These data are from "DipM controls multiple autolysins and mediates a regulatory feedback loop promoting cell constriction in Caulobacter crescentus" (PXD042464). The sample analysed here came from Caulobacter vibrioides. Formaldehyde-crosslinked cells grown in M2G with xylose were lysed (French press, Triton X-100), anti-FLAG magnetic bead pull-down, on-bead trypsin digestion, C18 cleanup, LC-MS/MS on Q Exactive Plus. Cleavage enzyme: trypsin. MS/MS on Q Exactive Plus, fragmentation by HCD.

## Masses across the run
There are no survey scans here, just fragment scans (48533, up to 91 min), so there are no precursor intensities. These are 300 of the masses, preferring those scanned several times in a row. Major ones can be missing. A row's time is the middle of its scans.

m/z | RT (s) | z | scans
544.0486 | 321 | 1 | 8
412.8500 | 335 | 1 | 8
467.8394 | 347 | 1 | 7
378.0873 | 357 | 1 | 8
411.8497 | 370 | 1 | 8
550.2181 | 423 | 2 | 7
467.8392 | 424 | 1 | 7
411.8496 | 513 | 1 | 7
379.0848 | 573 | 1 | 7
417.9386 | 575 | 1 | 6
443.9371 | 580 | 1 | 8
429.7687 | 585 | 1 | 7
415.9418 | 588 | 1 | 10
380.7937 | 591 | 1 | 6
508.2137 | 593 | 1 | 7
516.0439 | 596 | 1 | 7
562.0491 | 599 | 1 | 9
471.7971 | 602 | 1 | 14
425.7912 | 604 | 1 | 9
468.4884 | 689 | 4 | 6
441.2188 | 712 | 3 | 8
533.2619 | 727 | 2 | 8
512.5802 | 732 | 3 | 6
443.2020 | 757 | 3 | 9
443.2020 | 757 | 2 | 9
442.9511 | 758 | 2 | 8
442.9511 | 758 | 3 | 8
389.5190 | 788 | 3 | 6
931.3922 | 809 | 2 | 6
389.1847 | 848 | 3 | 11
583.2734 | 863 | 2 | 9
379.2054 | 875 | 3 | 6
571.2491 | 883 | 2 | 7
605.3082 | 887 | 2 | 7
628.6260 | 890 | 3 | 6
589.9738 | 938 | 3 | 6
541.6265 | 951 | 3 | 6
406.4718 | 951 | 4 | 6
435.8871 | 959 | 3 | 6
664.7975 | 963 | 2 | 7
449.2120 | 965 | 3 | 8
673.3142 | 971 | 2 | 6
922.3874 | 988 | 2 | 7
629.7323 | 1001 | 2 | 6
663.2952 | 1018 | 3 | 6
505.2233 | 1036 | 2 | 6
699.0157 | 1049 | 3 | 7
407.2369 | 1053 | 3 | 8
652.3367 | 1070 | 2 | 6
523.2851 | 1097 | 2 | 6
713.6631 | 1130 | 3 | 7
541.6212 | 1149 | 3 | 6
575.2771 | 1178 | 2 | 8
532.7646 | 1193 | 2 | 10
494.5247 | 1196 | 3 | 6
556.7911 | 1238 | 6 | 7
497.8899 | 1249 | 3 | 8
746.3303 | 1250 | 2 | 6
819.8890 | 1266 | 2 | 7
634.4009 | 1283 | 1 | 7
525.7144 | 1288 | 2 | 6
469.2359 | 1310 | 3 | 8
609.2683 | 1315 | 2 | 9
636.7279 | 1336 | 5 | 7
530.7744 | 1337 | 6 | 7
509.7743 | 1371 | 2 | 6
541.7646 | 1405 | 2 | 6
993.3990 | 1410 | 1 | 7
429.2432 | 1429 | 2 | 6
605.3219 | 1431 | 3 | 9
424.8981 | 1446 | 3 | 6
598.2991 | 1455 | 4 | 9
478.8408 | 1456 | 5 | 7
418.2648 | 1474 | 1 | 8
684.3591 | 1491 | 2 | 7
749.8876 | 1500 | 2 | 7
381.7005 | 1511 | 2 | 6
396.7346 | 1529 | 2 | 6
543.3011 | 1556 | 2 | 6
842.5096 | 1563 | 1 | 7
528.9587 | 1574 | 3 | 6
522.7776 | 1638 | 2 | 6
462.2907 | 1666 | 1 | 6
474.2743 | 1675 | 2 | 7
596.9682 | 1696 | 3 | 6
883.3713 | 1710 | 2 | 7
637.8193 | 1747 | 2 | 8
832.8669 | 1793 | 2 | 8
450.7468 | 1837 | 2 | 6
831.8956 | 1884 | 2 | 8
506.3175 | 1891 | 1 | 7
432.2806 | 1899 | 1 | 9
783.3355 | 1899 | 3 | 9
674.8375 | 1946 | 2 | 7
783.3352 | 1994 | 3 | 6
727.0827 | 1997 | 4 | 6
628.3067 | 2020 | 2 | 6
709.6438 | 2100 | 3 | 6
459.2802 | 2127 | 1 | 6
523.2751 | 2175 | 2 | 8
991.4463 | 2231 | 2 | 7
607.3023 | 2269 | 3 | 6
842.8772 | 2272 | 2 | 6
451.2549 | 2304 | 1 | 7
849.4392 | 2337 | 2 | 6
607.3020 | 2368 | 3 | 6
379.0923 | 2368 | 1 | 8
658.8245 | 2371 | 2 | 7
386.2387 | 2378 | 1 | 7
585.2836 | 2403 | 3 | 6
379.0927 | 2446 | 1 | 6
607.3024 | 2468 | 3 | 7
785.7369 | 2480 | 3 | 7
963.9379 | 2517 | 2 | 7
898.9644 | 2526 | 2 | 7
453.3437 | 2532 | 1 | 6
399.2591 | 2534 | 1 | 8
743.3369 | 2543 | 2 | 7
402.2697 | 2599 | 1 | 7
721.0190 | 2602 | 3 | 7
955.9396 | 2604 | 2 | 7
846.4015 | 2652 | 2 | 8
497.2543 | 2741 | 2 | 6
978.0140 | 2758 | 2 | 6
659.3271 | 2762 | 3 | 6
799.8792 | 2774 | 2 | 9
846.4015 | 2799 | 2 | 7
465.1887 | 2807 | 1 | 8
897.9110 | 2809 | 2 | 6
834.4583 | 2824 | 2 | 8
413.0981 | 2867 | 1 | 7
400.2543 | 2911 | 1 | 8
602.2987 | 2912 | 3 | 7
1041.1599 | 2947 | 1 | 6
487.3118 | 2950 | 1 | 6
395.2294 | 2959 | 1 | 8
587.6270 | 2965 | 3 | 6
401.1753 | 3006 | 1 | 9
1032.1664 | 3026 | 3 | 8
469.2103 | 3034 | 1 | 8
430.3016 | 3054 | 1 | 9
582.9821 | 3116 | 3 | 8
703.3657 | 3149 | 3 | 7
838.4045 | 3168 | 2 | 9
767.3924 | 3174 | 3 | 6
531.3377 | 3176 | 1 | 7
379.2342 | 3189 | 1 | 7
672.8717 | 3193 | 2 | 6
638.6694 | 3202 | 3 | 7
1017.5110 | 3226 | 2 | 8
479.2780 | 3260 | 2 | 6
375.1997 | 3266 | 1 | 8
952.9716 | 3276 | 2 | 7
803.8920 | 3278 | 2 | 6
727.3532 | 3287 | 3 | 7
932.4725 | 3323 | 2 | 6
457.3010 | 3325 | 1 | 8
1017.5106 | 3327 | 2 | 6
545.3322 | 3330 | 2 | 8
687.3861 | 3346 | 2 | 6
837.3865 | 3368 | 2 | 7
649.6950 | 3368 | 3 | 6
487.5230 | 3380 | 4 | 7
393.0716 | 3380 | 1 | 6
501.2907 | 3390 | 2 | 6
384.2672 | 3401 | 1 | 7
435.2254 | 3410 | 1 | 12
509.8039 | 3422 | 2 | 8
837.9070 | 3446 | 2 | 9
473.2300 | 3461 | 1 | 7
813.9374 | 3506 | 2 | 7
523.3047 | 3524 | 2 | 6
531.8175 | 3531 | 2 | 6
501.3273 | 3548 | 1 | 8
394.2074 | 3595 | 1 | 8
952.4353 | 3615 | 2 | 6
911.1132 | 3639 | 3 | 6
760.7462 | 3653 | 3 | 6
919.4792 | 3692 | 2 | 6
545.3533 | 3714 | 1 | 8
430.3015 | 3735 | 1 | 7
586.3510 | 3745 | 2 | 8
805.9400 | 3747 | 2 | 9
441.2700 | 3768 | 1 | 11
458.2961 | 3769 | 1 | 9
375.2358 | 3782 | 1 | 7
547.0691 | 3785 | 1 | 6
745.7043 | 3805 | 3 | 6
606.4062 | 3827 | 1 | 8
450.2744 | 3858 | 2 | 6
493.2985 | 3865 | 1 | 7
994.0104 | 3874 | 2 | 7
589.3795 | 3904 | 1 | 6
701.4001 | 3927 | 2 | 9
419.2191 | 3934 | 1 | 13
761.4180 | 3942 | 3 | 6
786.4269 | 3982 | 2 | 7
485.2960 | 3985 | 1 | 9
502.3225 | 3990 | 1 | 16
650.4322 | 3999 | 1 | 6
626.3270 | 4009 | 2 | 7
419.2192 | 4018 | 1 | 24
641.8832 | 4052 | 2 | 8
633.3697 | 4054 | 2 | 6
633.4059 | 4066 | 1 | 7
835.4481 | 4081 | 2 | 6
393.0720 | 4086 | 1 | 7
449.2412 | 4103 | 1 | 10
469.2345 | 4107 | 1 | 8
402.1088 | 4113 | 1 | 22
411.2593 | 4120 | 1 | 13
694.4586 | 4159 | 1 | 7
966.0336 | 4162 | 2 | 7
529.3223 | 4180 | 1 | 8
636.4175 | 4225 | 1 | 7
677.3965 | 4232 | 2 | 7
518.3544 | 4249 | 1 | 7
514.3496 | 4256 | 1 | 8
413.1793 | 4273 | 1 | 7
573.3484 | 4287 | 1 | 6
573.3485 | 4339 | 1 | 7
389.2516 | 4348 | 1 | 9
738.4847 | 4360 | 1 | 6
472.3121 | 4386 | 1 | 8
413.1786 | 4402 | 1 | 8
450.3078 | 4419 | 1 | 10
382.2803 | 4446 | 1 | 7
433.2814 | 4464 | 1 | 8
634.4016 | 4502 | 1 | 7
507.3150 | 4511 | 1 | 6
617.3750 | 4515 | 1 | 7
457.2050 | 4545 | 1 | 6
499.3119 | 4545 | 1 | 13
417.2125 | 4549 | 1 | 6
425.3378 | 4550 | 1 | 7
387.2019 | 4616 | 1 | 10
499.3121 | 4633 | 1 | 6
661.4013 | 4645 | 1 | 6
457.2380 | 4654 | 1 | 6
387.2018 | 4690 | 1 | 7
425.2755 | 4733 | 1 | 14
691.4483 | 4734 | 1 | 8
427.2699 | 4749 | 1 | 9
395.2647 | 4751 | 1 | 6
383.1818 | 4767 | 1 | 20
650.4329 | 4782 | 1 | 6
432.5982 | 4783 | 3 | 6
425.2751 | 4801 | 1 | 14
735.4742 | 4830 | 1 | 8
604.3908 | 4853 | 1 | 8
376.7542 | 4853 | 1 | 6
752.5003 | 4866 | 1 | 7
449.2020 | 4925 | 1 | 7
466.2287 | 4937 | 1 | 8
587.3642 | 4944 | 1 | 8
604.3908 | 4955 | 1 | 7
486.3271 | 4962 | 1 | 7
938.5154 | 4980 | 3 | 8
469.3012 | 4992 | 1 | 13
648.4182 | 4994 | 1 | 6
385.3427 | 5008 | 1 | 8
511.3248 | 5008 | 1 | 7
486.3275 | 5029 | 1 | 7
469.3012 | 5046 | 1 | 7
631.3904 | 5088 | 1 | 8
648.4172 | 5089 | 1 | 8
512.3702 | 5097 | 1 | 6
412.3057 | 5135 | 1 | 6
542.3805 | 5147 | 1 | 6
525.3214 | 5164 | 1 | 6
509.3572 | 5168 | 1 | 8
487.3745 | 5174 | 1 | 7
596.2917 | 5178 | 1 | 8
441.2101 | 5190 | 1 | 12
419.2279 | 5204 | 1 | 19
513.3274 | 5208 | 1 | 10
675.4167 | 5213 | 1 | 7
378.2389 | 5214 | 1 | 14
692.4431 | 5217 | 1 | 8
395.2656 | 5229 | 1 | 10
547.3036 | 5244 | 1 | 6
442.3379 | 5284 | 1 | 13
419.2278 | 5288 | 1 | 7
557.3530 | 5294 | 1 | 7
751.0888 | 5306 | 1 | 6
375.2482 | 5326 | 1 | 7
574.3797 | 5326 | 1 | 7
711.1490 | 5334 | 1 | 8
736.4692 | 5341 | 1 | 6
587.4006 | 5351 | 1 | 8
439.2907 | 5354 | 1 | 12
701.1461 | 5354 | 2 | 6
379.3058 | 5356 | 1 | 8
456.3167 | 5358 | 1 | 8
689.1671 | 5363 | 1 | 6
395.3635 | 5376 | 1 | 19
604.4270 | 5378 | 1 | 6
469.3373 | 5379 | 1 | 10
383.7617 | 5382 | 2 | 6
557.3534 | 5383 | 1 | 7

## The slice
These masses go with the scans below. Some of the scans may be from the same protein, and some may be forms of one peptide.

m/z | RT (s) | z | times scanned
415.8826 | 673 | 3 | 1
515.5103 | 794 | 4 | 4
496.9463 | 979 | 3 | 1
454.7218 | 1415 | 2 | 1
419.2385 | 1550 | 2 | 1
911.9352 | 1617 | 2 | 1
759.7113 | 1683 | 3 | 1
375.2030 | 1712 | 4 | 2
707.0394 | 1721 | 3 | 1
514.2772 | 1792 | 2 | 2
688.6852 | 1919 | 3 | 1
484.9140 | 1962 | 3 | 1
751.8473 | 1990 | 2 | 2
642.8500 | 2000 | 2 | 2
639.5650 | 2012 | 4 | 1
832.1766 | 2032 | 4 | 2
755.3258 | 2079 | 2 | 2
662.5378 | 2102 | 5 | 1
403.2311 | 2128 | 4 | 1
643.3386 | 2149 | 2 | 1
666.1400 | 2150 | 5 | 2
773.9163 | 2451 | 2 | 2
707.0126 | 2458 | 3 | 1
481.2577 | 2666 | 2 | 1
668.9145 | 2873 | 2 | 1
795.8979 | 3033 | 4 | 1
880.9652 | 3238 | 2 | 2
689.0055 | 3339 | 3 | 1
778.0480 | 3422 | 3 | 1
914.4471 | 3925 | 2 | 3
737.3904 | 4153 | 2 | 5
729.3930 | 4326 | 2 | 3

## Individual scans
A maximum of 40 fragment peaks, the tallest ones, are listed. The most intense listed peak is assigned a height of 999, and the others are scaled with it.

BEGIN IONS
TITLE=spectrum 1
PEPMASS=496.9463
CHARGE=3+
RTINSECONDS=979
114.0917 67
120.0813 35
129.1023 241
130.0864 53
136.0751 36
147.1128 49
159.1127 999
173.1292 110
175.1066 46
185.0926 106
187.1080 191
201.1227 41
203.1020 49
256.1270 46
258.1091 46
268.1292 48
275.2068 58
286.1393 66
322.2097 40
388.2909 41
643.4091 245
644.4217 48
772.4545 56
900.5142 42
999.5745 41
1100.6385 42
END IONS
Peak assignments: 147.11 = y1 +K | 275.21 = y2 +K | 388.29 = y3 +I | 643.41 = y6 +PGT | 322.21 = y6++ | 772.45 = y7 +E | 900.51 = y8 +Q | 999.57 = y9 +V | 1100.64 = y10 +T | 187.11 = b2 +SV | 129.10 = y1-H2O | 130.09 = y1-NH3 | 159.11 = a2 | 173.13 = int VT-CO | 175.11 = int TT-CO | 185.09 = int TT-H2O | 201.12 = int VT | 203.10 = int TT | 256.13 = int PGT | 258.11 = int QE
Proposed sequence: SVTTTVQEPGTIKK
Conf.: high

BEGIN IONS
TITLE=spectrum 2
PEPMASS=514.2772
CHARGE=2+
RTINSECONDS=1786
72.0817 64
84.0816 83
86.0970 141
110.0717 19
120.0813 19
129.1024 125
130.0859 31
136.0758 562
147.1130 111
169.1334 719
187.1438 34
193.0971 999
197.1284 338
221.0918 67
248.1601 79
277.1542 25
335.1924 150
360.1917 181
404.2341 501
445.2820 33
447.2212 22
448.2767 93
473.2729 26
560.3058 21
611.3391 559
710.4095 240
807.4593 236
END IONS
Peak assignments: 147.11 = y1 +K | 248.16 = y2 +T | 335.19 = y3 +S | 448.28 = y4 +L | 611.34 = y5 +Y | 710.41 = y6 +V | 807.46 = y7 +P | 404.23 = y7++ | 221.09 = b2 +GY | 129.10 = y1-H2O | 130.09 = y1-NH3 | 193.10 = a2 | 169.13 = int PV-CO | 197.13 = int PV | 277.15 = int YL | 360.19 = int YPV | 473.27 = int PVYL | 560.31 = int PVYLS | 72.08 = imm V | 84.08 = imm K-NH3 | 86.10 = imm L/I | 136.08 = imm Y
Proposed sequence: GYPVYLSTK
Conf.: high

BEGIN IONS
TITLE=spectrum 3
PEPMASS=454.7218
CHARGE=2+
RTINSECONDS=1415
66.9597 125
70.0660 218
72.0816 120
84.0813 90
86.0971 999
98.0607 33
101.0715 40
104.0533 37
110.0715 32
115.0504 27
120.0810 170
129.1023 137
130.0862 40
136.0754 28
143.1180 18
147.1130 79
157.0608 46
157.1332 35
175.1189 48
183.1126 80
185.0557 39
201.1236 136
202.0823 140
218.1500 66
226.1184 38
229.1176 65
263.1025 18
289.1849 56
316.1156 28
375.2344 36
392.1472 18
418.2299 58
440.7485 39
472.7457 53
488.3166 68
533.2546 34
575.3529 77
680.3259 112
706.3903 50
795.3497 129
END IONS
Peak assignments: 147.11 = y1 +K | 218.15 = y2 +A | 289.18 = y3 +A | 418.23 = y4 +E | 533.25 = y5 +D | 680.33 = y6 +F | 795.35 = y7 +D | 229.12 = b2 +LD | 129.10 = y1-H2O | 130.09 = y1-NH3 | 201.12 = a2 | 263.10 = int DF | 316.12 = int DEA | 392.15 = int FDE | 84.08 = imm K-NH3 | 86.10 = imm L/I | 120.08 = imm F
Proposed sequence: LDFDEAAK
Conf.: high

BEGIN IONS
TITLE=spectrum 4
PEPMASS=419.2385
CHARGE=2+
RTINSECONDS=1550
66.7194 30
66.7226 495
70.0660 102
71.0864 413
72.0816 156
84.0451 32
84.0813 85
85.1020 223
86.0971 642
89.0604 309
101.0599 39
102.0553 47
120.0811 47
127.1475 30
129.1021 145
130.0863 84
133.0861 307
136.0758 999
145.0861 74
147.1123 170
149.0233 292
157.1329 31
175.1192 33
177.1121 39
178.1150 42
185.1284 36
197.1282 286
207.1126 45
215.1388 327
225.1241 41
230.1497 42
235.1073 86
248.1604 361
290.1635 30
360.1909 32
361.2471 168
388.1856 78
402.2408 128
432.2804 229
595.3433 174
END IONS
Peak assignments: 147.11 = y1 +K | 248.16 = y2 +T | 361.25 = y3 +L | 432.28 = y4 +A | 595.34 = y5 +Y | 129.10 = y1-H2O | 130.09 = y1-NH3 | 230.15 = y2-H2O | 225.12 = b2-H2O | 388.19 = b3-H2O | 102.06 = a1 | 215.14 = a2 | 157.13 = int AL-CO | 185.13 = int AL | 207.11 = int YA-CO | 235.11 = int YA | 84.05 = imm E-H2O | 84.08 = imm K-NH3 | 86.10 = imm L/I | 136.08 = imm Y
Proposed sequence: ELYALTK
Conf.: high

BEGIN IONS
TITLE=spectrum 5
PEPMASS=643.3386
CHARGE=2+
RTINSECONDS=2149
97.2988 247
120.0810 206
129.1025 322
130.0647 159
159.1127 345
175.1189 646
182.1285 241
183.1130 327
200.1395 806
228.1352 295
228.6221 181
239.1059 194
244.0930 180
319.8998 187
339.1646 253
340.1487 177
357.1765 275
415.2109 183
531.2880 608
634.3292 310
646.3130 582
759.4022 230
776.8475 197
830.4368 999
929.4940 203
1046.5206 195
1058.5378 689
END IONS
Peak assignments: 175.12 = y1 +R | 531.29 = y5 | 646.31 = y6 +N[+0.9840] | 759.40 = y7 +I | 830.44 = y8 +A | 929.49 = y9 +V | 1058.54 = y10 +E | 228.14 = b2 +QV | 357.18 = b3 +E | 339.16 = b3-H2O | 340.15 = b3-NH3 | 200.14 = a2 | 634.33 = precursor-H2O++
Proposed sequence: QVEVAIN[+0.9840]GIGER
Conf.: high

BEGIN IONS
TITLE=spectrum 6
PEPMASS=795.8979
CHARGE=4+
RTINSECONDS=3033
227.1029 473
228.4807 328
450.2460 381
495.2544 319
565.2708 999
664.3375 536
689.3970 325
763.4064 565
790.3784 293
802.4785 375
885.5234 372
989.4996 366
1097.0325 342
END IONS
Peak assignments: 450.25 = y4 | 565.27 = y5 +D | 664.34 = y6 +V | 763.41 = y7 +V | 989.50 = y9 +PE | 495.25 = y9++ | 689.40 = b6 | 802.48 = b7 +I | 227.10 = int PE
Proposed sequence: [-17.0265]-QLTHLLIYNNGEHPHQAQNPEVVDFAGR
Conf.: fairly high

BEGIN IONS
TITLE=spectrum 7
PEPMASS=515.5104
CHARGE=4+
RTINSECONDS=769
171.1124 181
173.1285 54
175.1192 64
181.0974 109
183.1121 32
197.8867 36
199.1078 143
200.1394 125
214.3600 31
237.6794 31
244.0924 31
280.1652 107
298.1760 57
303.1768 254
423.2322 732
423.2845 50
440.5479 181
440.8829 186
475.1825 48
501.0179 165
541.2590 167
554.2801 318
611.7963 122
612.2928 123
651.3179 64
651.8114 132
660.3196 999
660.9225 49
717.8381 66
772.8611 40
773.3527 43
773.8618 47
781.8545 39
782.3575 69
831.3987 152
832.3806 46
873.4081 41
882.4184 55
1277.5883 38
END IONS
Peak assignments: 175.12 = y1 +R | 303.18 = y2 +Q | 423.23 = y6++ | 554.28 = y8++ +FD | 611.80 = y9++ +D | 660.32 = y10++ +P | 440.55 = y10+++ | 717.84 = y11++ +D | 781.85 = y12++ +Q | 831.40 = y13++ +V | 200.14 = b2 +AK | 651.32 = y10-H2O++ | 651.81 = y10-NH3++ | 772.86 = y12-H2O++ | 773.35 = y12-NH3++ | 873.41 = y14-NH3++ | 183.11 = b2-NH3 | 280.17 = b3-NH3 | 171.11 = int PT-CO | 181.10 = int PT-H2O | 199.11 = int PT | 244.09 = int QD | 298.18 = int PTV | 475.18 = int DPDF | 541.26 = int PTVQD | 440.88 = y10+++ iso1 | 612.29 = y9++ iso1 | 782.36 = y12++ iso1
Proposed sequence: AKPTVQDPDFDKREEQR
Conf.: high

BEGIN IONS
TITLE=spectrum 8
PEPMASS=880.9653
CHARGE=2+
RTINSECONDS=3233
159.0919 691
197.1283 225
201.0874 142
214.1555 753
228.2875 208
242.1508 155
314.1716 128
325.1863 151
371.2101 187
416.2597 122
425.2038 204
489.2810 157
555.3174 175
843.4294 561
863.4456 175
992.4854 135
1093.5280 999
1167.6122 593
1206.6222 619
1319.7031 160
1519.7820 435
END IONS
Peak assignments: 416.26 = y4 | 863.45 = y8 | 992.49 = y9 +E | 1093.53 = y10 +T | 1206.62 = y11 +I | 1319.70 = y12 +L | 1519.78 = y14 +AE | 242.15 = b2 +QI | 555.32 = b5 +AEL | 425.20 = b4-NH3 | 1167.61 = b11-H2O | 214.16 = a2 | 201.09 = int AE | 314.17 = int IAE
Proposed sequence: QIAELITESTVC[+57.0215]GLAR
Conf.: fairly high

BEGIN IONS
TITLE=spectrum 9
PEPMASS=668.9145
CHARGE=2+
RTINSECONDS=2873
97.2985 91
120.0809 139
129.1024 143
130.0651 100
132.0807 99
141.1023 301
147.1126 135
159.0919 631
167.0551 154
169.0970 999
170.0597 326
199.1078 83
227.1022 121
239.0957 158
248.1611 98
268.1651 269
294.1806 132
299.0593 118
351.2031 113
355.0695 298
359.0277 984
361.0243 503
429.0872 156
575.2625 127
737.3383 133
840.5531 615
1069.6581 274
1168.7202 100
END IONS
Peak assignments: none
Proposed sequence: no confident match

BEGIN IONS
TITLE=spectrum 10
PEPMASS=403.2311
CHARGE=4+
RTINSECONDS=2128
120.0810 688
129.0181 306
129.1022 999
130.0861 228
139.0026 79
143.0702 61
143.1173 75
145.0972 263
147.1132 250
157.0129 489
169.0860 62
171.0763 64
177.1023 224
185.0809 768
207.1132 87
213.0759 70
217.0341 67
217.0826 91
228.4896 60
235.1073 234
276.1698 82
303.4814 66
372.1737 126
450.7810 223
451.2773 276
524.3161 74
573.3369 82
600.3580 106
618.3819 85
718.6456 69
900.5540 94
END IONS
Peak assignments: 147.11 = y1 +K | 618.38 = y6 | 900.55 = y9 +PGK | 450.78 = y9++ | 524.32 = y10++ +F | 129.10 = y1-H2O | 130.09 = y1-NH3 | 145.10 = a2 | 120.08 = imm F
Proposed sequence: ATDFKFPGKGTLSIK
Conf.: fairly high

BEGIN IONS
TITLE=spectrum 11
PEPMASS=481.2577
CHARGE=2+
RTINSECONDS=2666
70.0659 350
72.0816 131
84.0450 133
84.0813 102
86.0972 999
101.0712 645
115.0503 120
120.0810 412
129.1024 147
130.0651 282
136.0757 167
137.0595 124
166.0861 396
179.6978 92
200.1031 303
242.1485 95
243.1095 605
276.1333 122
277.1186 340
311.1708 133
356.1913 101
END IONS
Peak assignments: 166.09 = y1 +F | 115.05 = b2 +GG | 243.11 = b3 +Q | 356.19 = b4 +L | 276.13 = y2-H2O | 277.12 = y2-NH3 | 200.10 = int QA | 242.15 = int QL | 84.05 = imm Q-NH3 | 86.10 = imm L/I | 101.07 = imm Q | 120.08 = imm F
Proposed sequence: GGQLIQAQF
Conf.: high

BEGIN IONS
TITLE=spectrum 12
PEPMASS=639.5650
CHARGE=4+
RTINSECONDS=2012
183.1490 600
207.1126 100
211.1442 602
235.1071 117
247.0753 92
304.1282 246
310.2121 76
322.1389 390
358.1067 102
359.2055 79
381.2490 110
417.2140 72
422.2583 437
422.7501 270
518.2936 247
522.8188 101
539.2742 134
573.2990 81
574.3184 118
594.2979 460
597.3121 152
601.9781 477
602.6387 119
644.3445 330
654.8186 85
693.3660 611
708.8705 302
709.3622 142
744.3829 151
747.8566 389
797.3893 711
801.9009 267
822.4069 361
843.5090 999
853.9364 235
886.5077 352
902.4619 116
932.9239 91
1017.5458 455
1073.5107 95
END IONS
Peak assignments: 574.32 = y6 | 886.51 = y9 +GVR | 1017.55 = y10 +M | 644.34 = y13++ +GNV | 708.87 = y14++ +E | 744.38 = y15++ +A | 801.90 = y16++ +D | 594.30 = b6 | 693.37 = b7 +V | 822.41 = b8 +E
Proposed sequence: AHGLTNVEMDAEGNVMGVRPGTATK
Conf.: fairly high

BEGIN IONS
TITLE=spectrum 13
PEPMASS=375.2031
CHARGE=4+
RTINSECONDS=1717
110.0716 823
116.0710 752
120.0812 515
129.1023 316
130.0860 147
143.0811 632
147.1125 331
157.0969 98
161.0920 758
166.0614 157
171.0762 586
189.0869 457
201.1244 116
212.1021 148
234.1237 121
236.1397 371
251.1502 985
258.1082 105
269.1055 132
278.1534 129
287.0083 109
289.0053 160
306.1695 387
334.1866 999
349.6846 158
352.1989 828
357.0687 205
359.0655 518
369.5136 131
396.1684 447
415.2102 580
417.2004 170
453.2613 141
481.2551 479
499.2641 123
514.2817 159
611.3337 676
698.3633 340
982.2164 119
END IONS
Peak assignments: 147.11 = y1 +K | 278.15 = y2 +M | 415.21 = y3 +H | 514.28 = y4 +V | 611.33 = y5 +P | 306.17 = y5++ | 698.36 = y6 +S | 349.68 = y6++ | 251.15 = b2 +IH | 352.20 = b3 +T | 499.26 = b4 +F | 129.10 = y1-H2O | 130.09 = y1-NH3 | 334.19 = b3-H2O | 481.26 = b4-H2O | 161.09 = int ST-CO | 171.08 = int ST-H2O | 189.09 = int ST | 201.12 = int IS | 269.11 = int HM | 110.07 = imm H | 120.08 = imm F
Proposed sequence: IHTFISTSPVHMK
Conf.: high

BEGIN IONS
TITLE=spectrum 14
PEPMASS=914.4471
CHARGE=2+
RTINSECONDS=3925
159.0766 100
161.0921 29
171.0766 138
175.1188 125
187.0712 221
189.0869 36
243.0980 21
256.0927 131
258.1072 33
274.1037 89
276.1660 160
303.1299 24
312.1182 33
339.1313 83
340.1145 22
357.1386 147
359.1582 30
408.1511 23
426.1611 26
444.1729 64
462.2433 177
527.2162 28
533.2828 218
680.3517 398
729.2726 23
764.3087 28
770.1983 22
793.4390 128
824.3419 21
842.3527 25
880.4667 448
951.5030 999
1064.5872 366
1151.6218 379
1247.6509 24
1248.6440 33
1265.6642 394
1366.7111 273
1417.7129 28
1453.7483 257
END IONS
Peak assignments: 175.12 = y1 +R | 276.17 = y2 +T | 462.24 = y3 +W | 533.28 = y4 +A | 680.35 = y5 +F | 793.44 = y6 +I | 880.47 = y7 +S | 951.50 = y8 +A | 1064.59 = y9 +I | 1151.62 = y10 +S | 1265.66 = y11 +N | 1366.71 = y12 +T | 1453.75 = y13 +S | 187.07 = b2 +GE | 274.10 = b3 +S | 764.31 = b8 | 1247.65 = y11-H2O | 1248.64 = y11-NH3 | 256.09 = b3-H2O | 357.14 = b4-H2O | 444.17 = b5-H2O | 159.08 = a2 | 161.09 = int ST-CO | 171.08 = int ST-H2O | 189.09 = int ST | 303.13 = int STN
Proposed sequence: GESTSTNSIASIFAWTR
Conf.: high

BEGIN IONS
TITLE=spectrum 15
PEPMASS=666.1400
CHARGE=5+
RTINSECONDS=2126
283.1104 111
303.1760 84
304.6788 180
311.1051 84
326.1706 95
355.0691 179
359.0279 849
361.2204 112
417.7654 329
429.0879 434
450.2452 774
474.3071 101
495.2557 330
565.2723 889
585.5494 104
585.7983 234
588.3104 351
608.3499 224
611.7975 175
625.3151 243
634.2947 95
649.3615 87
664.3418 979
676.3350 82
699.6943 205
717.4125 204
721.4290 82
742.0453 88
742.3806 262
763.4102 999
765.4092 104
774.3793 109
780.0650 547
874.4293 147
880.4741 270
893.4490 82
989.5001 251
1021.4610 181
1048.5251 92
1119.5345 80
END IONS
Against scan 6, the neutral mass is about 146.10 Da heavier. The peaks in common include scan 6's y4, y5, y6, y7, y9 and y9++.
Peak assignments: 303.18 = y3 +AGR | 450.25 = y4 +F | 565.27 = y5 +D | 664.34 = y6 +V | 763.41 = y7 +V | 989.50 = y9 +PE | 495.26 = y9++ | 608.35 = b5 | 304.68 = b5++ | 721.43 = b6 +L | 361.22 = b6++ | 417.77 = b7++ +L | 474.31 = b8++ +I | 1048.53 = b18++ | 742.05 = b19+++ +Q | 780.07 = b20+++ +N | 874.43 = y8-H2O | 326.17 = int PEV
Proposed sequence: KQLTHLLIYNN[+0.9840]GEHPHQAQNPEVVDFAGR
Conf.: low
Runners-up: KQLTHLLIYN[+0.9840]NGEHPHQAQNPEVVDFAGR - very low; KQLTHLLIYNNGEHPHQAQN[+0.9840]PEVVDFAGR - very low
The site of the modification is ambiguous.

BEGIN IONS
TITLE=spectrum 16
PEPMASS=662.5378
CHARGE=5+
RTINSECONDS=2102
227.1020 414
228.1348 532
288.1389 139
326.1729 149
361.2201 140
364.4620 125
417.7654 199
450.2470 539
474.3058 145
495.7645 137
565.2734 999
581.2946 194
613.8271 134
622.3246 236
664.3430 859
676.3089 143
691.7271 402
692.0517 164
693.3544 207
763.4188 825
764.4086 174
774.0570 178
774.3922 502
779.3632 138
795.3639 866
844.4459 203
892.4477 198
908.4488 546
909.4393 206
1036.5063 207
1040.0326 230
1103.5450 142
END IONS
Peak assignments: 450.25 = y4 | 565.27 = y5 +D | 664.34 = y6 +V | 763.42 = y7 +V | 892.45 = y8 +E | 1103.55 = y10 +NP | 361.22 = b6++ | 417.77 = b7++ +L | 474.31 = b8++ +I | 581.29 = b15+++ | 693.35 = b18+++ +HQA | 774.06 = b20+++ +QN | 227.10 = int PE | 326.17 = int PEV
Proposed sequence: KQLTHLLIYN[-17.0265]NGEHPHQAQNPEVVDFAGR
Conf.: very low
Runners-up: KQLTHLLIYNN[-17.0265]GEHPHQAQNPEVVDFAGR - very low
The site of the modification is ambiguous.

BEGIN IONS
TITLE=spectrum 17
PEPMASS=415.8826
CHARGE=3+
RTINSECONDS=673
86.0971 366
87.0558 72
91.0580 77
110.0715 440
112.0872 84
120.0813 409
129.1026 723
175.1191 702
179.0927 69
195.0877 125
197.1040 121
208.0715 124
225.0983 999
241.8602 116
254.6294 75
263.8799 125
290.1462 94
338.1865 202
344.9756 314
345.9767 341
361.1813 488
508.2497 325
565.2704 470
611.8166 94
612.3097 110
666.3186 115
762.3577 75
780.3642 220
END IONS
Peak assignments: 175.12 = y1 +R | 290.15 = y2 +D | 361.18 = y3 +A | 508.25 = y4 +F | 254.63 = y4++ | 565.27 = y5 +G | 666.32 = y6 +T | 780.36 = y7 +N | 225.10 = b2 +SH | 338.19 = b3 +L | 762.36 = y7-H2O | 197.10 = a2 | 86.10 = imm L/I | 87.06 = imm N | 110.07 = imm H | 112.09 = imm R-NH3 | 120.08 = imm F
Proposed sequence: SHLKNTGFADR
Conf.: high

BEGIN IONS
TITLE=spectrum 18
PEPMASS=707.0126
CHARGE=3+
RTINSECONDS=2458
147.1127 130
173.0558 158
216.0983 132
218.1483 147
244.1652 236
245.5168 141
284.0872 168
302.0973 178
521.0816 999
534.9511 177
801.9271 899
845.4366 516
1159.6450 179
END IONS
Peak assignments: 147.11 = y1 +K | 218.15 = y2 +A | 1159.65 = y10 | 801.93 = y15++ | 845.44 = y16++ +S | 173.06 = b2 +DG | 302.10 = b3 +E | 284.09 = b3-H2O | 216.10 = int QS
Proposed sequence: DGEQSPGASMSLEEKLELAK
Conf.: fairly high

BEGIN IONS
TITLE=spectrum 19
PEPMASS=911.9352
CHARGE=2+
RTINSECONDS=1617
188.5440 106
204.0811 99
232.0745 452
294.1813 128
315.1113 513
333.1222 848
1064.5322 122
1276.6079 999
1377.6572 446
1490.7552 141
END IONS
Peak assignments: 294.18 = y2 +FK | 1064.53 = y8 | 1276.61 = y10 +PD | 1377.66 = y11 +T | 1490.76 = y12 +I | 232.07 = b2 +C[+57.0215]A | 333.12 = b3 +T | 315.11 = b3-H2O | 204.08 = a2
Proposed sequence: C[+57.0215]ATITPDEQRVEEFK
Conf.: fairly high

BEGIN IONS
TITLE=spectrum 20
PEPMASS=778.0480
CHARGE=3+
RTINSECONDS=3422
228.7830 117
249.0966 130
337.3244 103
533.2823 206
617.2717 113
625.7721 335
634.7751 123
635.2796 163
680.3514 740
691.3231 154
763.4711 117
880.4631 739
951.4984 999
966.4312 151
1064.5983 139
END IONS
Against scan 14, this peptide measures about 504.24 Da heavier. The peaks in common include that scan's y4, y5, y7, y8 and y9. Moved by the same mass: scan 14's b2 to 691.32 (b6 here).
Peak assignments: 533.28 = y4 | 680.35 = y5 +F | 880.46 = y7 +SI | 951.50 = y8 +A | 1064.60 = y9 +I | 249.10 = b2 +[-17.0265]-QH | 691.32 = b6 | 966.43 = b9 +STS | 634.78 = b12++ +TNS | 625.77 = b12-H2O++ | 635.28 = b12++ iso1
Proposed sequence: [-17.0265]-QHQKGESTSTNSIASIFAWTR
Conf.: fairly high

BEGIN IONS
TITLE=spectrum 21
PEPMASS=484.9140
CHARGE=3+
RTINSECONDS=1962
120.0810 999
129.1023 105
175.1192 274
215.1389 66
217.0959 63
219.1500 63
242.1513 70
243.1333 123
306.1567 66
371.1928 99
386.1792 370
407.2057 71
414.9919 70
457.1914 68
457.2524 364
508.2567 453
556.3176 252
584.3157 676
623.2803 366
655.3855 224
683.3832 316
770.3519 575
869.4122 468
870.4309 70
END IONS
Peak assignments: 175.12 = y1 +R | 306.16 = y2 +M | 407.21 = y3 +T | 508.26 = y4 +T | 623.28 = y5 +D | 770.35 = y6 +F | 869.41 = y7 +V | 386.18 = b3 +RDN | 584.32 = b5 +VV | 683.38 = b6 +V | 556.32 = a5 | 655.39 = a6 | 120.08 = imm F
Proposed sequence: RDNVVVFDTTMR
Conf.: high

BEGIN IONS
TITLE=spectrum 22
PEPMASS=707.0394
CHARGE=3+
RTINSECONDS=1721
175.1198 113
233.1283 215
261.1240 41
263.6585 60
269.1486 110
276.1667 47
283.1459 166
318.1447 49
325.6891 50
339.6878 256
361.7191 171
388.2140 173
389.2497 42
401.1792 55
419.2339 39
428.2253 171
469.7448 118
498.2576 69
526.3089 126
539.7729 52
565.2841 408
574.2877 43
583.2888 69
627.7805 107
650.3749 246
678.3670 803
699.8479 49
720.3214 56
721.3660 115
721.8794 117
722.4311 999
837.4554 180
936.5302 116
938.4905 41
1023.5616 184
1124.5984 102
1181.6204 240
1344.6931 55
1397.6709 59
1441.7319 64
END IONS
Peak assignments: 175.12 = y1 +R | 276.17 = y2 +T | 389.25 = y3 +I | 526.31 = y4 +H | 263.66 = y4++ | 722.43 = y6 +PV | 361.72 = y6++ | 837.46 = y7 +D | 419.23 = y7++ | 936.53 = y8 +V | 1023.56 = y9 +S | 1124.60 = y10 +T | 1181.62 = y11 +G | 1344.69 = y12 +Y | 1441.73 = y13 +P | 721.37 = y13++ | 428.23 = b4 | 565.28 = b5 +H | 283.15 = b5++ | 678.37 = b6 +L | 339.69 = b6++ | 388.21 = b7++ +P | 938.49 = b8 +Y | 469.74 = b8++ | 498.26 = b9++ +G | 1397.67 = b13 | 539.77 = b10-H2O++ | 583.29 = b11-H2O++ | 650.37 = a6 | 233.13 = int PY-CO | 261.12 = int PY | 318.14 = int PYG
Proposed sequence: VRGDHLPYGTSVDPVHITR
Conf.: high

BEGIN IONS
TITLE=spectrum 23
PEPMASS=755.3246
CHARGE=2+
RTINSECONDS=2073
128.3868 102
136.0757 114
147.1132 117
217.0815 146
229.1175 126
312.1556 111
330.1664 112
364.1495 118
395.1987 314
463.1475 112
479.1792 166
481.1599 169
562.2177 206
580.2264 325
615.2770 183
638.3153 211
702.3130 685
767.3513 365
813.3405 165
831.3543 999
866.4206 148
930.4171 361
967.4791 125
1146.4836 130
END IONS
Peak assignments: 147.11 = y1 +K | 395.20 = y3 +M[+15.9949]T | 615.28 = y5 +GY | 702.31 = y6 +S | 831.35 = y7 +E | 930.42 = y8 +V | 1146.48 = y10 +DT | 364.15 = b3 +VC[+47.9847]I | 479.18 = b4 +D | 580.23 = b5 +T | 638.32 = y6-CH4SO | 767.35 = y7-CH4SO | 813.34 = y7-H2O | 866.42 = y8-CH4SO | 562.22 = b5-H2O | 217.08 = int DT | 229.12 = int ID | 312.16 = int IDT-H2O | 330.17 = int IDT | 481.16 = int C[+47.9847]IDT | 136.08 = imm Y
Proposed sequence: VC[+47.9847]IDTVESGYM[+15.9949]TK
Conf.: fairly high

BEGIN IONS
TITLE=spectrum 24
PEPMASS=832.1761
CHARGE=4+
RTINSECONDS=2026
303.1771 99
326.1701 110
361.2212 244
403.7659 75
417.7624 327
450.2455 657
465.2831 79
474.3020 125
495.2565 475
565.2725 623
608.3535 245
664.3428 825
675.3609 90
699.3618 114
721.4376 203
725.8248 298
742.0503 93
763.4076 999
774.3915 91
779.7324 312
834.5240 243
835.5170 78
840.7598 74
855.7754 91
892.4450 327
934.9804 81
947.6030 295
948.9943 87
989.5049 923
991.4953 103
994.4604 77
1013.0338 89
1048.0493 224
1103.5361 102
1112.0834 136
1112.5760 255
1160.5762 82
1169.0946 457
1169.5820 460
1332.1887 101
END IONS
Relative to scan 6, this peptide measures about 145.11 Da heavier. Shared peaks include that scan's y4, y5, y6, y7, y9 and y9++. Moved by the same mass: that scan's b6 to 834.52 (b7 here), b7 to 947.60 (b8 here).
Peak assignments: 303.18 = y3 +AGR | 450.25 = y4 +F | 565.27 = y5 +D | 664.34 = y6 +V | 763.41 = y7 +V | 892.45 = y8 +E | 989.50 = y9 +P | 495.26 = y9++ | 1103.54 = y10 +N | 994.46 = y18++ | 608.35 = b5 | 721.44 = b6 +L | 361.22 = b6++ | 834.52 = b7 +L | 417.76 = b7++ | 947.60 = b8 +I | 474.30 = b8++ | 675.36 = b17+++ | 1048.05 = b18++ +A | 1112.08 = b19++ +Q | 1169.09 = b20++ +N | 779.73 = b20+++ | 1160.58 = b20-NH3++ | 326.17 = int PEV | 465.28 = int LTHL | 1112.58 = b19++ iso1
Proposed sequence: KQLTHLLIYNNGEHPHQAQNPEVVDFAGR
Conf.: high

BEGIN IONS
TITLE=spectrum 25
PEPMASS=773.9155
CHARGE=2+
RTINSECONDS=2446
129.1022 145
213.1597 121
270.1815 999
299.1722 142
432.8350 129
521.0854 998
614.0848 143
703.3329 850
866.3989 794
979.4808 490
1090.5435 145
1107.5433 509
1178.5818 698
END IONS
Peak assignments: 703.33 = y7 | 866.40 = y8 +Y | 979.48 = y9 +I | 1107.54 = y10 +Q | 1178.58 = y11 +A | 270.18 = b3 +GVL | 129.10 = a2 | 213.16 = int VL | 299.17 = int VAQ
Proposed sequence: GVLVAQIYPGSSAER
Conf.: fairly high

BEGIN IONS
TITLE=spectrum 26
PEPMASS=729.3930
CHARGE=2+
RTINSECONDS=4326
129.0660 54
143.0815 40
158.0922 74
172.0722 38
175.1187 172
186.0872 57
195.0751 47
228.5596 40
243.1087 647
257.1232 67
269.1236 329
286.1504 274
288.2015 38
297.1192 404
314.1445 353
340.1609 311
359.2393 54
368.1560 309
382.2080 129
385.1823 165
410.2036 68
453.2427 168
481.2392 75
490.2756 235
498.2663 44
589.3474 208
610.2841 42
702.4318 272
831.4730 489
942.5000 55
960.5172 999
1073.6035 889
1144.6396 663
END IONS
Peak assignments: 175.12 = y1 +R | 288.20 = y2 +L | 359.24 = y3 +A | 490.28 = y4 +M | 589.35 = y5 +V | 702.43 = y6 +I | 831.47 = y7 +E | 960.52 = y8 +E | 1073.60 = y9 +L | 1144.64 = y10 +A | 129.07 = b2 +AG | 243.11 = b3 +N | 314.14 = b4 +A | 385.18 = b5 +A | 498.27 = b6 +L | 158.09 = y1-NH3 | 942.50 = y8-H2O | 297.12 = b4-NH3 | 368.16 = b5-NH3 | 481.24 = b6-NH3 | 610.28 = b7-NH3 | 286.15 = a4 | 143.08 = int AA | 172.07 = int GN | 186.09 = int NA | 257.12 = int NAA
Proposed sequence: AGNAALEEIVMALR
Conf.: high

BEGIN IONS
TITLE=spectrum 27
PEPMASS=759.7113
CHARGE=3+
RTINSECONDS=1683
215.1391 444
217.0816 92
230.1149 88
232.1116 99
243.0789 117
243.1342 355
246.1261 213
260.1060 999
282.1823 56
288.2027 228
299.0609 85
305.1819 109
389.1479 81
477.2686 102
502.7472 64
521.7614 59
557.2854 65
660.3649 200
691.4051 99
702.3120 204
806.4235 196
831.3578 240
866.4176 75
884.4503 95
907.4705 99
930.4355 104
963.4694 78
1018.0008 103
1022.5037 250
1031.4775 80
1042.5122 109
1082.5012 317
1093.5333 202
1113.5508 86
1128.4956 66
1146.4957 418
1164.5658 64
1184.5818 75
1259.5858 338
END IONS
Peak assignments: 305.18 = y3 +SAK | 477.27 = y5 +TA | 691.41 = y7 +TL | 806.42 = y8 +D | 907.47 = y9 +T | 1022.50 = y10 +D | 1093.53 = y11 +A | 1164.57 = y12 +A | 1018.00 = y21++ | 1082.50 = y22++ +E | 243.13 = b2 +LE | 884.45 = b8 | 1042.51 = b10 +TG | 521.76 = b10++ | 1113.55 = b11 +A | 557.29 = b11++ | 1184.58 = b12 +A | 502.75 = y10-H2O++ | 215.14 = a2 | 217.08 = int DT | 230.11 = int ATG
Proposed sequence: LEEDGRIATGAAADTDTLTASAK
Conf.: high
Likely co-fragmented peptide: VC[+57.0215]IDTVESGYM[+15.9949]TK [z=2] - 260.11 = b2 | 702.31 = y6 | 831.36 = y7 | 1031.48 = y9 | 1146.50 = y10 | 1259.59 = y11

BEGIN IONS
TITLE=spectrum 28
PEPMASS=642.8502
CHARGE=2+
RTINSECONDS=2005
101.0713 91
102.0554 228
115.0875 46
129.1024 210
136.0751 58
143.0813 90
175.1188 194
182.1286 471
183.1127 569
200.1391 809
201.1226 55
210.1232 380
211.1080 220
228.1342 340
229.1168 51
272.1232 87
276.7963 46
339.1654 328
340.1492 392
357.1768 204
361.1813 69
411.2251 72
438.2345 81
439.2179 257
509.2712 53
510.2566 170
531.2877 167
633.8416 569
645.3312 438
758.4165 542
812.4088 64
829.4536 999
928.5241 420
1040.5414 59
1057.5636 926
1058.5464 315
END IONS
Against scan 5, the neutral mass is about 0.98 Da lighter. The peaks in common include that scan's b2, b3, y1 and y5. Moved by the same mass: scan 5's y6 to 645.33, y7 to 758.42, y8 to 829.45, y9 to 928.52, y10 to 1057.56.
Peak assignments: 175.12 = y1 +R | 361.18 = y3 +GE | 531.29 = y5 +GI | 645.33 = y6 +N | 758.42 = y7 +I | 829.45 = y8 +A | 928.52 = y9 +V | 1057.56 = y10 +E | 228.13 = b2 +QV | 357.18 = b3 +E | 1040.54 = y10-NH3 | 210.12 = b2-H2O | 211.11 = b2-NH3 | 339.17 = b3-H2O | 340.15 = b3-NH3 | 438.23 = b4-H2O | 439.22 = b4-NH3 | 509.27 = b5-H2O | 510.26 = b5-NH3 | 101.07 = a1 | 200.14 = a2 | 633.84 = precursor-H2O++ | 201.12 = int VE-CO | 229.12 = int VE | 102.06 = imm E
Proposed sequence: QVEVAINGIGER
Conf.: high

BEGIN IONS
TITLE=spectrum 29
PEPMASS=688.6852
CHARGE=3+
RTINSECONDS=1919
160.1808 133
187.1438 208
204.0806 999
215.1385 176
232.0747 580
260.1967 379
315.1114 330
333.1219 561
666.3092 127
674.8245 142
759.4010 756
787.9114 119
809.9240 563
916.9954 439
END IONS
Peak assignments: 260.20 = y2 +LK | 759.40 = y12++ | 809.92 = y13++ +T | 917.00 = y15++ +TI | 232.07 = b2 +C[+57.0215]A | 333.12 = b3 +T | 315.11 = b3-H2O | 204.08 = a2 | 187.14 = int TI-CO | 215.14 = int TI
Proposed sequence: C[+57.0215]ATITPDEQRVEEFKLK
Conf.: fairly high

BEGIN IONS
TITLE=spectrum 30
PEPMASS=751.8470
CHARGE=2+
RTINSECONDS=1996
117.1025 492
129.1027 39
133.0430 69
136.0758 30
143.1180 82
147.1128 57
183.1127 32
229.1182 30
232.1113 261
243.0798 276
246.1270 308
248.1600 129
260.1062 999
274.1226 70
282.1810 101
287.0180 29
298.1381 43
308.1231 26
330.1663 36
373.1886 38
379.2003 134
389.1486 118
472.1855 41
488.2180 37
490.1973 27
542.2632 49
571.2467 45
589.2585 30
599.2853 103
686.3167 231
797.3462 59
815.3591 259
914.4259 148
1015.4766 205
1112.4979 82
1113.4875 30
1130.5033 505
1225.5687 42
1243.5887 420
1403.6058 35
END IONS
Peak assignments: 147.11 = y1 +K | 248.16 = y2 +T | 379.20 = y3 +M | 542.26 = y4 +Y | 599.29 = y5 +G | 686.32 = y6 +S | 815.36 = y7 +E | 914.43 = y8 +V | 1015.48 = y9 +T | 1130.50 = y10 +D | 1243.59 = y11 +I | 1403.61 = y12 +C[+57.0215] | 260.11 = b2 +VC[+57.0215] | 373.19 = b3 +I | 488.22 = b4 +D | 589.26 = b5 +T | 129.10 = y1-H2O | 797.35 = y7-H2O | 1112.50 = y10-H2O | 1225.57 = y11-H2O | 232.11 = a2 | 229.12 = int ID | 246.13 = int C[+57.0215]I-CO | 274.12 = int C[+57.0215]I | 308.12 = int SGY | 330.17 = int IDT | 389.15 = int C[+57.0215]ID | 490.20 = int C[+57.0215]IDT | 133.04 = imm C(cam) | 136.08 = imm Y
Proposed sequence: VC[+57.0215]IDTVESGYMTK
Conf.: high

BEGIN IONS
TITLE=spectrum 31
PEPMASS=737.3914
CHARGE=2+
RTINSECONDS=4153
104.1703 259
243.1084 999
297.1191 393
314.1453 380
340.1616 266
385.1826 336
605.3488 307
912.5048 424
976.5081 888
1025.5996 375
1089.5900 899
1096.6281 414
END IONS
Relative to scan 26, this peptide measures about 16.00 Da heavier. The peaks in common include scan 26's b3, b4 and b5. Moved by the same mass: that scan's y5 to 605.35, y8 to 976.51, y9 to 1089.59.
Peak assignments: 605.35 = y5 | 976.51 = y8 +EEI | 1089.59 = y9 +L | 243.11 = b3 +AGN | 314.15 = b4 +A | 385.18 = b5 +A | 1025.60 = y9-CH4SO | 1096.63 = y10-CH4SO | 297.12 = b4-NH3
Proposed sequence: AGNAALEEIVM[+15.9949]ALR
Conf.: fairly high

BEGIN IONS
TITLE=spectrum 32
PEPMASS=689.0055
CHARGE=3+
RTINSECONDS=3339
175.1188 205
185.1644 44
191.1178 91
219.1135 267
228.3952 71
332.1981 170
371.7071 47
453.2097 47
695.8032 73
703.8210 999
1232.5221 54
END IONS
Peak assignments: 175.12 = y1 +R | 453.21 = y3 +YD | 703.82 = y11++ | 219.11 = b2 +AF | 332.20 = b3 +I | 191.12 = a2
Proposed sequence: AFIVIDPPFERPDDYDR
Conf.: fairly high

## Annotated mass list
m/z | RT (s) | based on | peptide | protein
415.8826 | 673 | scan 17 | SHLKNTGFADR | Uncharacterized protein (A0A0H3C6P2)
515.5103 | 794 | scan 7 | AKPTVQDPDFDKREEQR | Uncharacterized protein (A0A0H3C6P2)
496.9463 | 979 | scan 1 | SVTTTVQEPGTIKK | fliF
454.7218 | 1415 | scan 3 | LDFDEAAK | CCNA_00059
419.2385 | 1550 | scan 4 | ELYALTK | CCNA_00059
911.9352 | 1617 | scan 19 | C[+57.0215]ATITPDEQRVEEFK | Isocitrate dehydrogenase [NADP] (A0A0H3C9I5)
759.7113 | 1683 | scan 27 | LEEDGRIATGAAADTDTLTASAK | leuA
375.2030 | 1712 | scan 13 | IHTFISTSPVHMK | leuA
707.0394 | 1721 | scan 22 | VRGDHLPYGTSVDPVHITR | leuA
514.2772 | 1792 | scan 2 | GYPVYLSTK | Isocitrate dehydrogenase [NADP] (A0A0H3C9I5)
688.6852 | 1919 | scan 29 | C[+57.0215]ATITPDEQRVEEFKLK | Isocitrate dehydrogenase [NADP] (A0A0H3C9I5)
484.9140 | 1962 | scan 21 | RDNVVVFDTTMR | leuA
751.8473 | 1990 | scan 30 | VC[+57.0215]IDTVESGYMTK | Isocitrate dehydrogenase [NADP] (A0A0H3C9I5)
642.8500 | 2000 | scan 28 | QVEVAINGIGER | leuA
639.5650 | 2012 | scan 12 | AHGLTNVEMDAEGNVMGVRPGTATK | Aminoacyl-histidine dipeptidase (A0A0H3CE08)
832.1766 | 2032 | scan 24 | KQLTHLLIYNNGEHPHQAQNPEVVDFAGR | rplM
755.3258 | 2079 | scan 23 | VC[+47.9847]IDTVESGYM[+15.9949]TK | Isocitrate dehydrogenase [NADP] (A0A0H3C9I5)
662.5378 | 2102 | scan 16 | KQLTHLLIYN[-17.0265]NGEHPHQAQNPEVVDFAGR (only a guess) | rplM, if the peptide is right
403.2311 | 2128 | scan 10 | ATDFKFPGKGTLSIK | Isocitrate dehydrogenase [NADP] (A0A0H3C9I5)
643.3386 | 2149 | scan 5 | QVEVAIN[+0.9840]GIGER | leuA
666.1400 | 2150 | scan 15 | KQLTHLLIYNN[+0.9840]GEHPHQAQNPEVVDFAGR (uncertain) | rplM, if the peptide is right
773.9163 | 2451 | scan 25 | GVLVAQIYPGSSAER | DegP/HtrA-family serine protease (A0A0H3C696)
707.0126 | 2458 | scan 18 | DGEQSPGASMSLEEKLELAK | leuA
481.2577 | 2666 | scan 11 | GGQLIQAQF | DegP/HtrA-family serine protease (A0A0H3C696)
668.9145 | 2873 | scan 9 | unlabelled | -
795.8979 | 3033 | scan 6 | [-17.0265]-QLTHLLIYNNGEHPHQAQNPEVVDFAGR | rplM
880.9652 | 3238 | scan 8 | QIAELITESTVC[+57.0215]GLAR | leuA
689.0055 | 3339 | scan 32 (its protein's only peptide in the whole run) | AFIVIDPPFERPDDYDR | rlmJ (rests on one peptide)
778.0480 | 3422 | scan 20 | [-17.0265]-QHQKGESTSTNSIASIFAWTR | Isocitrate dehydrogenase [NADP] (A0A0H3C9I5)
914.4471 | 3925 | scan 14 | GESTSTNSIASIFAWTR | Isocitrate dehydrogenase [NADP] (A0A0H3C9I5)
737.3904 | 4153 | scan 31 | AGNAALEEIVM[+15.9949]ALR | leuA
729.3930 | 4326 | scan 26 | AGNAALEEIVMALR | leuA

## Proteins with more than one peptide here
- Scans 2, 10, 14, 19, 20, 23, 29 and 30: 7 peptides of Isocitrate dehydrogenase [NADP] (CCNA_02607, A0A0H3C9I5). These scans cover residues 73-89, 141-155, 202-210, 316-336 and 360-372 of its 403 residues.
- Scans 3 and 4: 2 peptides of Putative NADH dehydrogenase/NAD(P)H nitroreductase CCNA_00059 (CCNA_00059, B8GXF0). These scans cover residues 34-40 and 186-193 of its 195 residues.
- Scans 5, 8, 13, 18, 21, 22, 26, 27, 28 and 31: 8 peptides of 2-isopropylmalate synthase (leuA, B8H607). These scans cover residues 12-43, 70-85, 106-118, 234-278 and 476-498 of its 524 residues.
- Scans 6 and 24: 2 peptides of Large ribosomal subunit protein uL13 (rplM, A0A0H3C7X8). These scans cover residues 121-149 of its 157 residues. Scans 15 and 16 may belong here too.
- Scans 7 and 17: 2 peptides of Uncharacterized protein (CCNA_00375, A0A0H3C6P2). These scans cover residues 2-12 and 29-45 of its 129 residues.
- Scans 11 and 25: 2 peptides of DegP/HtrA-family serine protease (CCNA_01341, A0A0H3C696). These scans cover residues 299-313 and 464-472 of its 472 residues.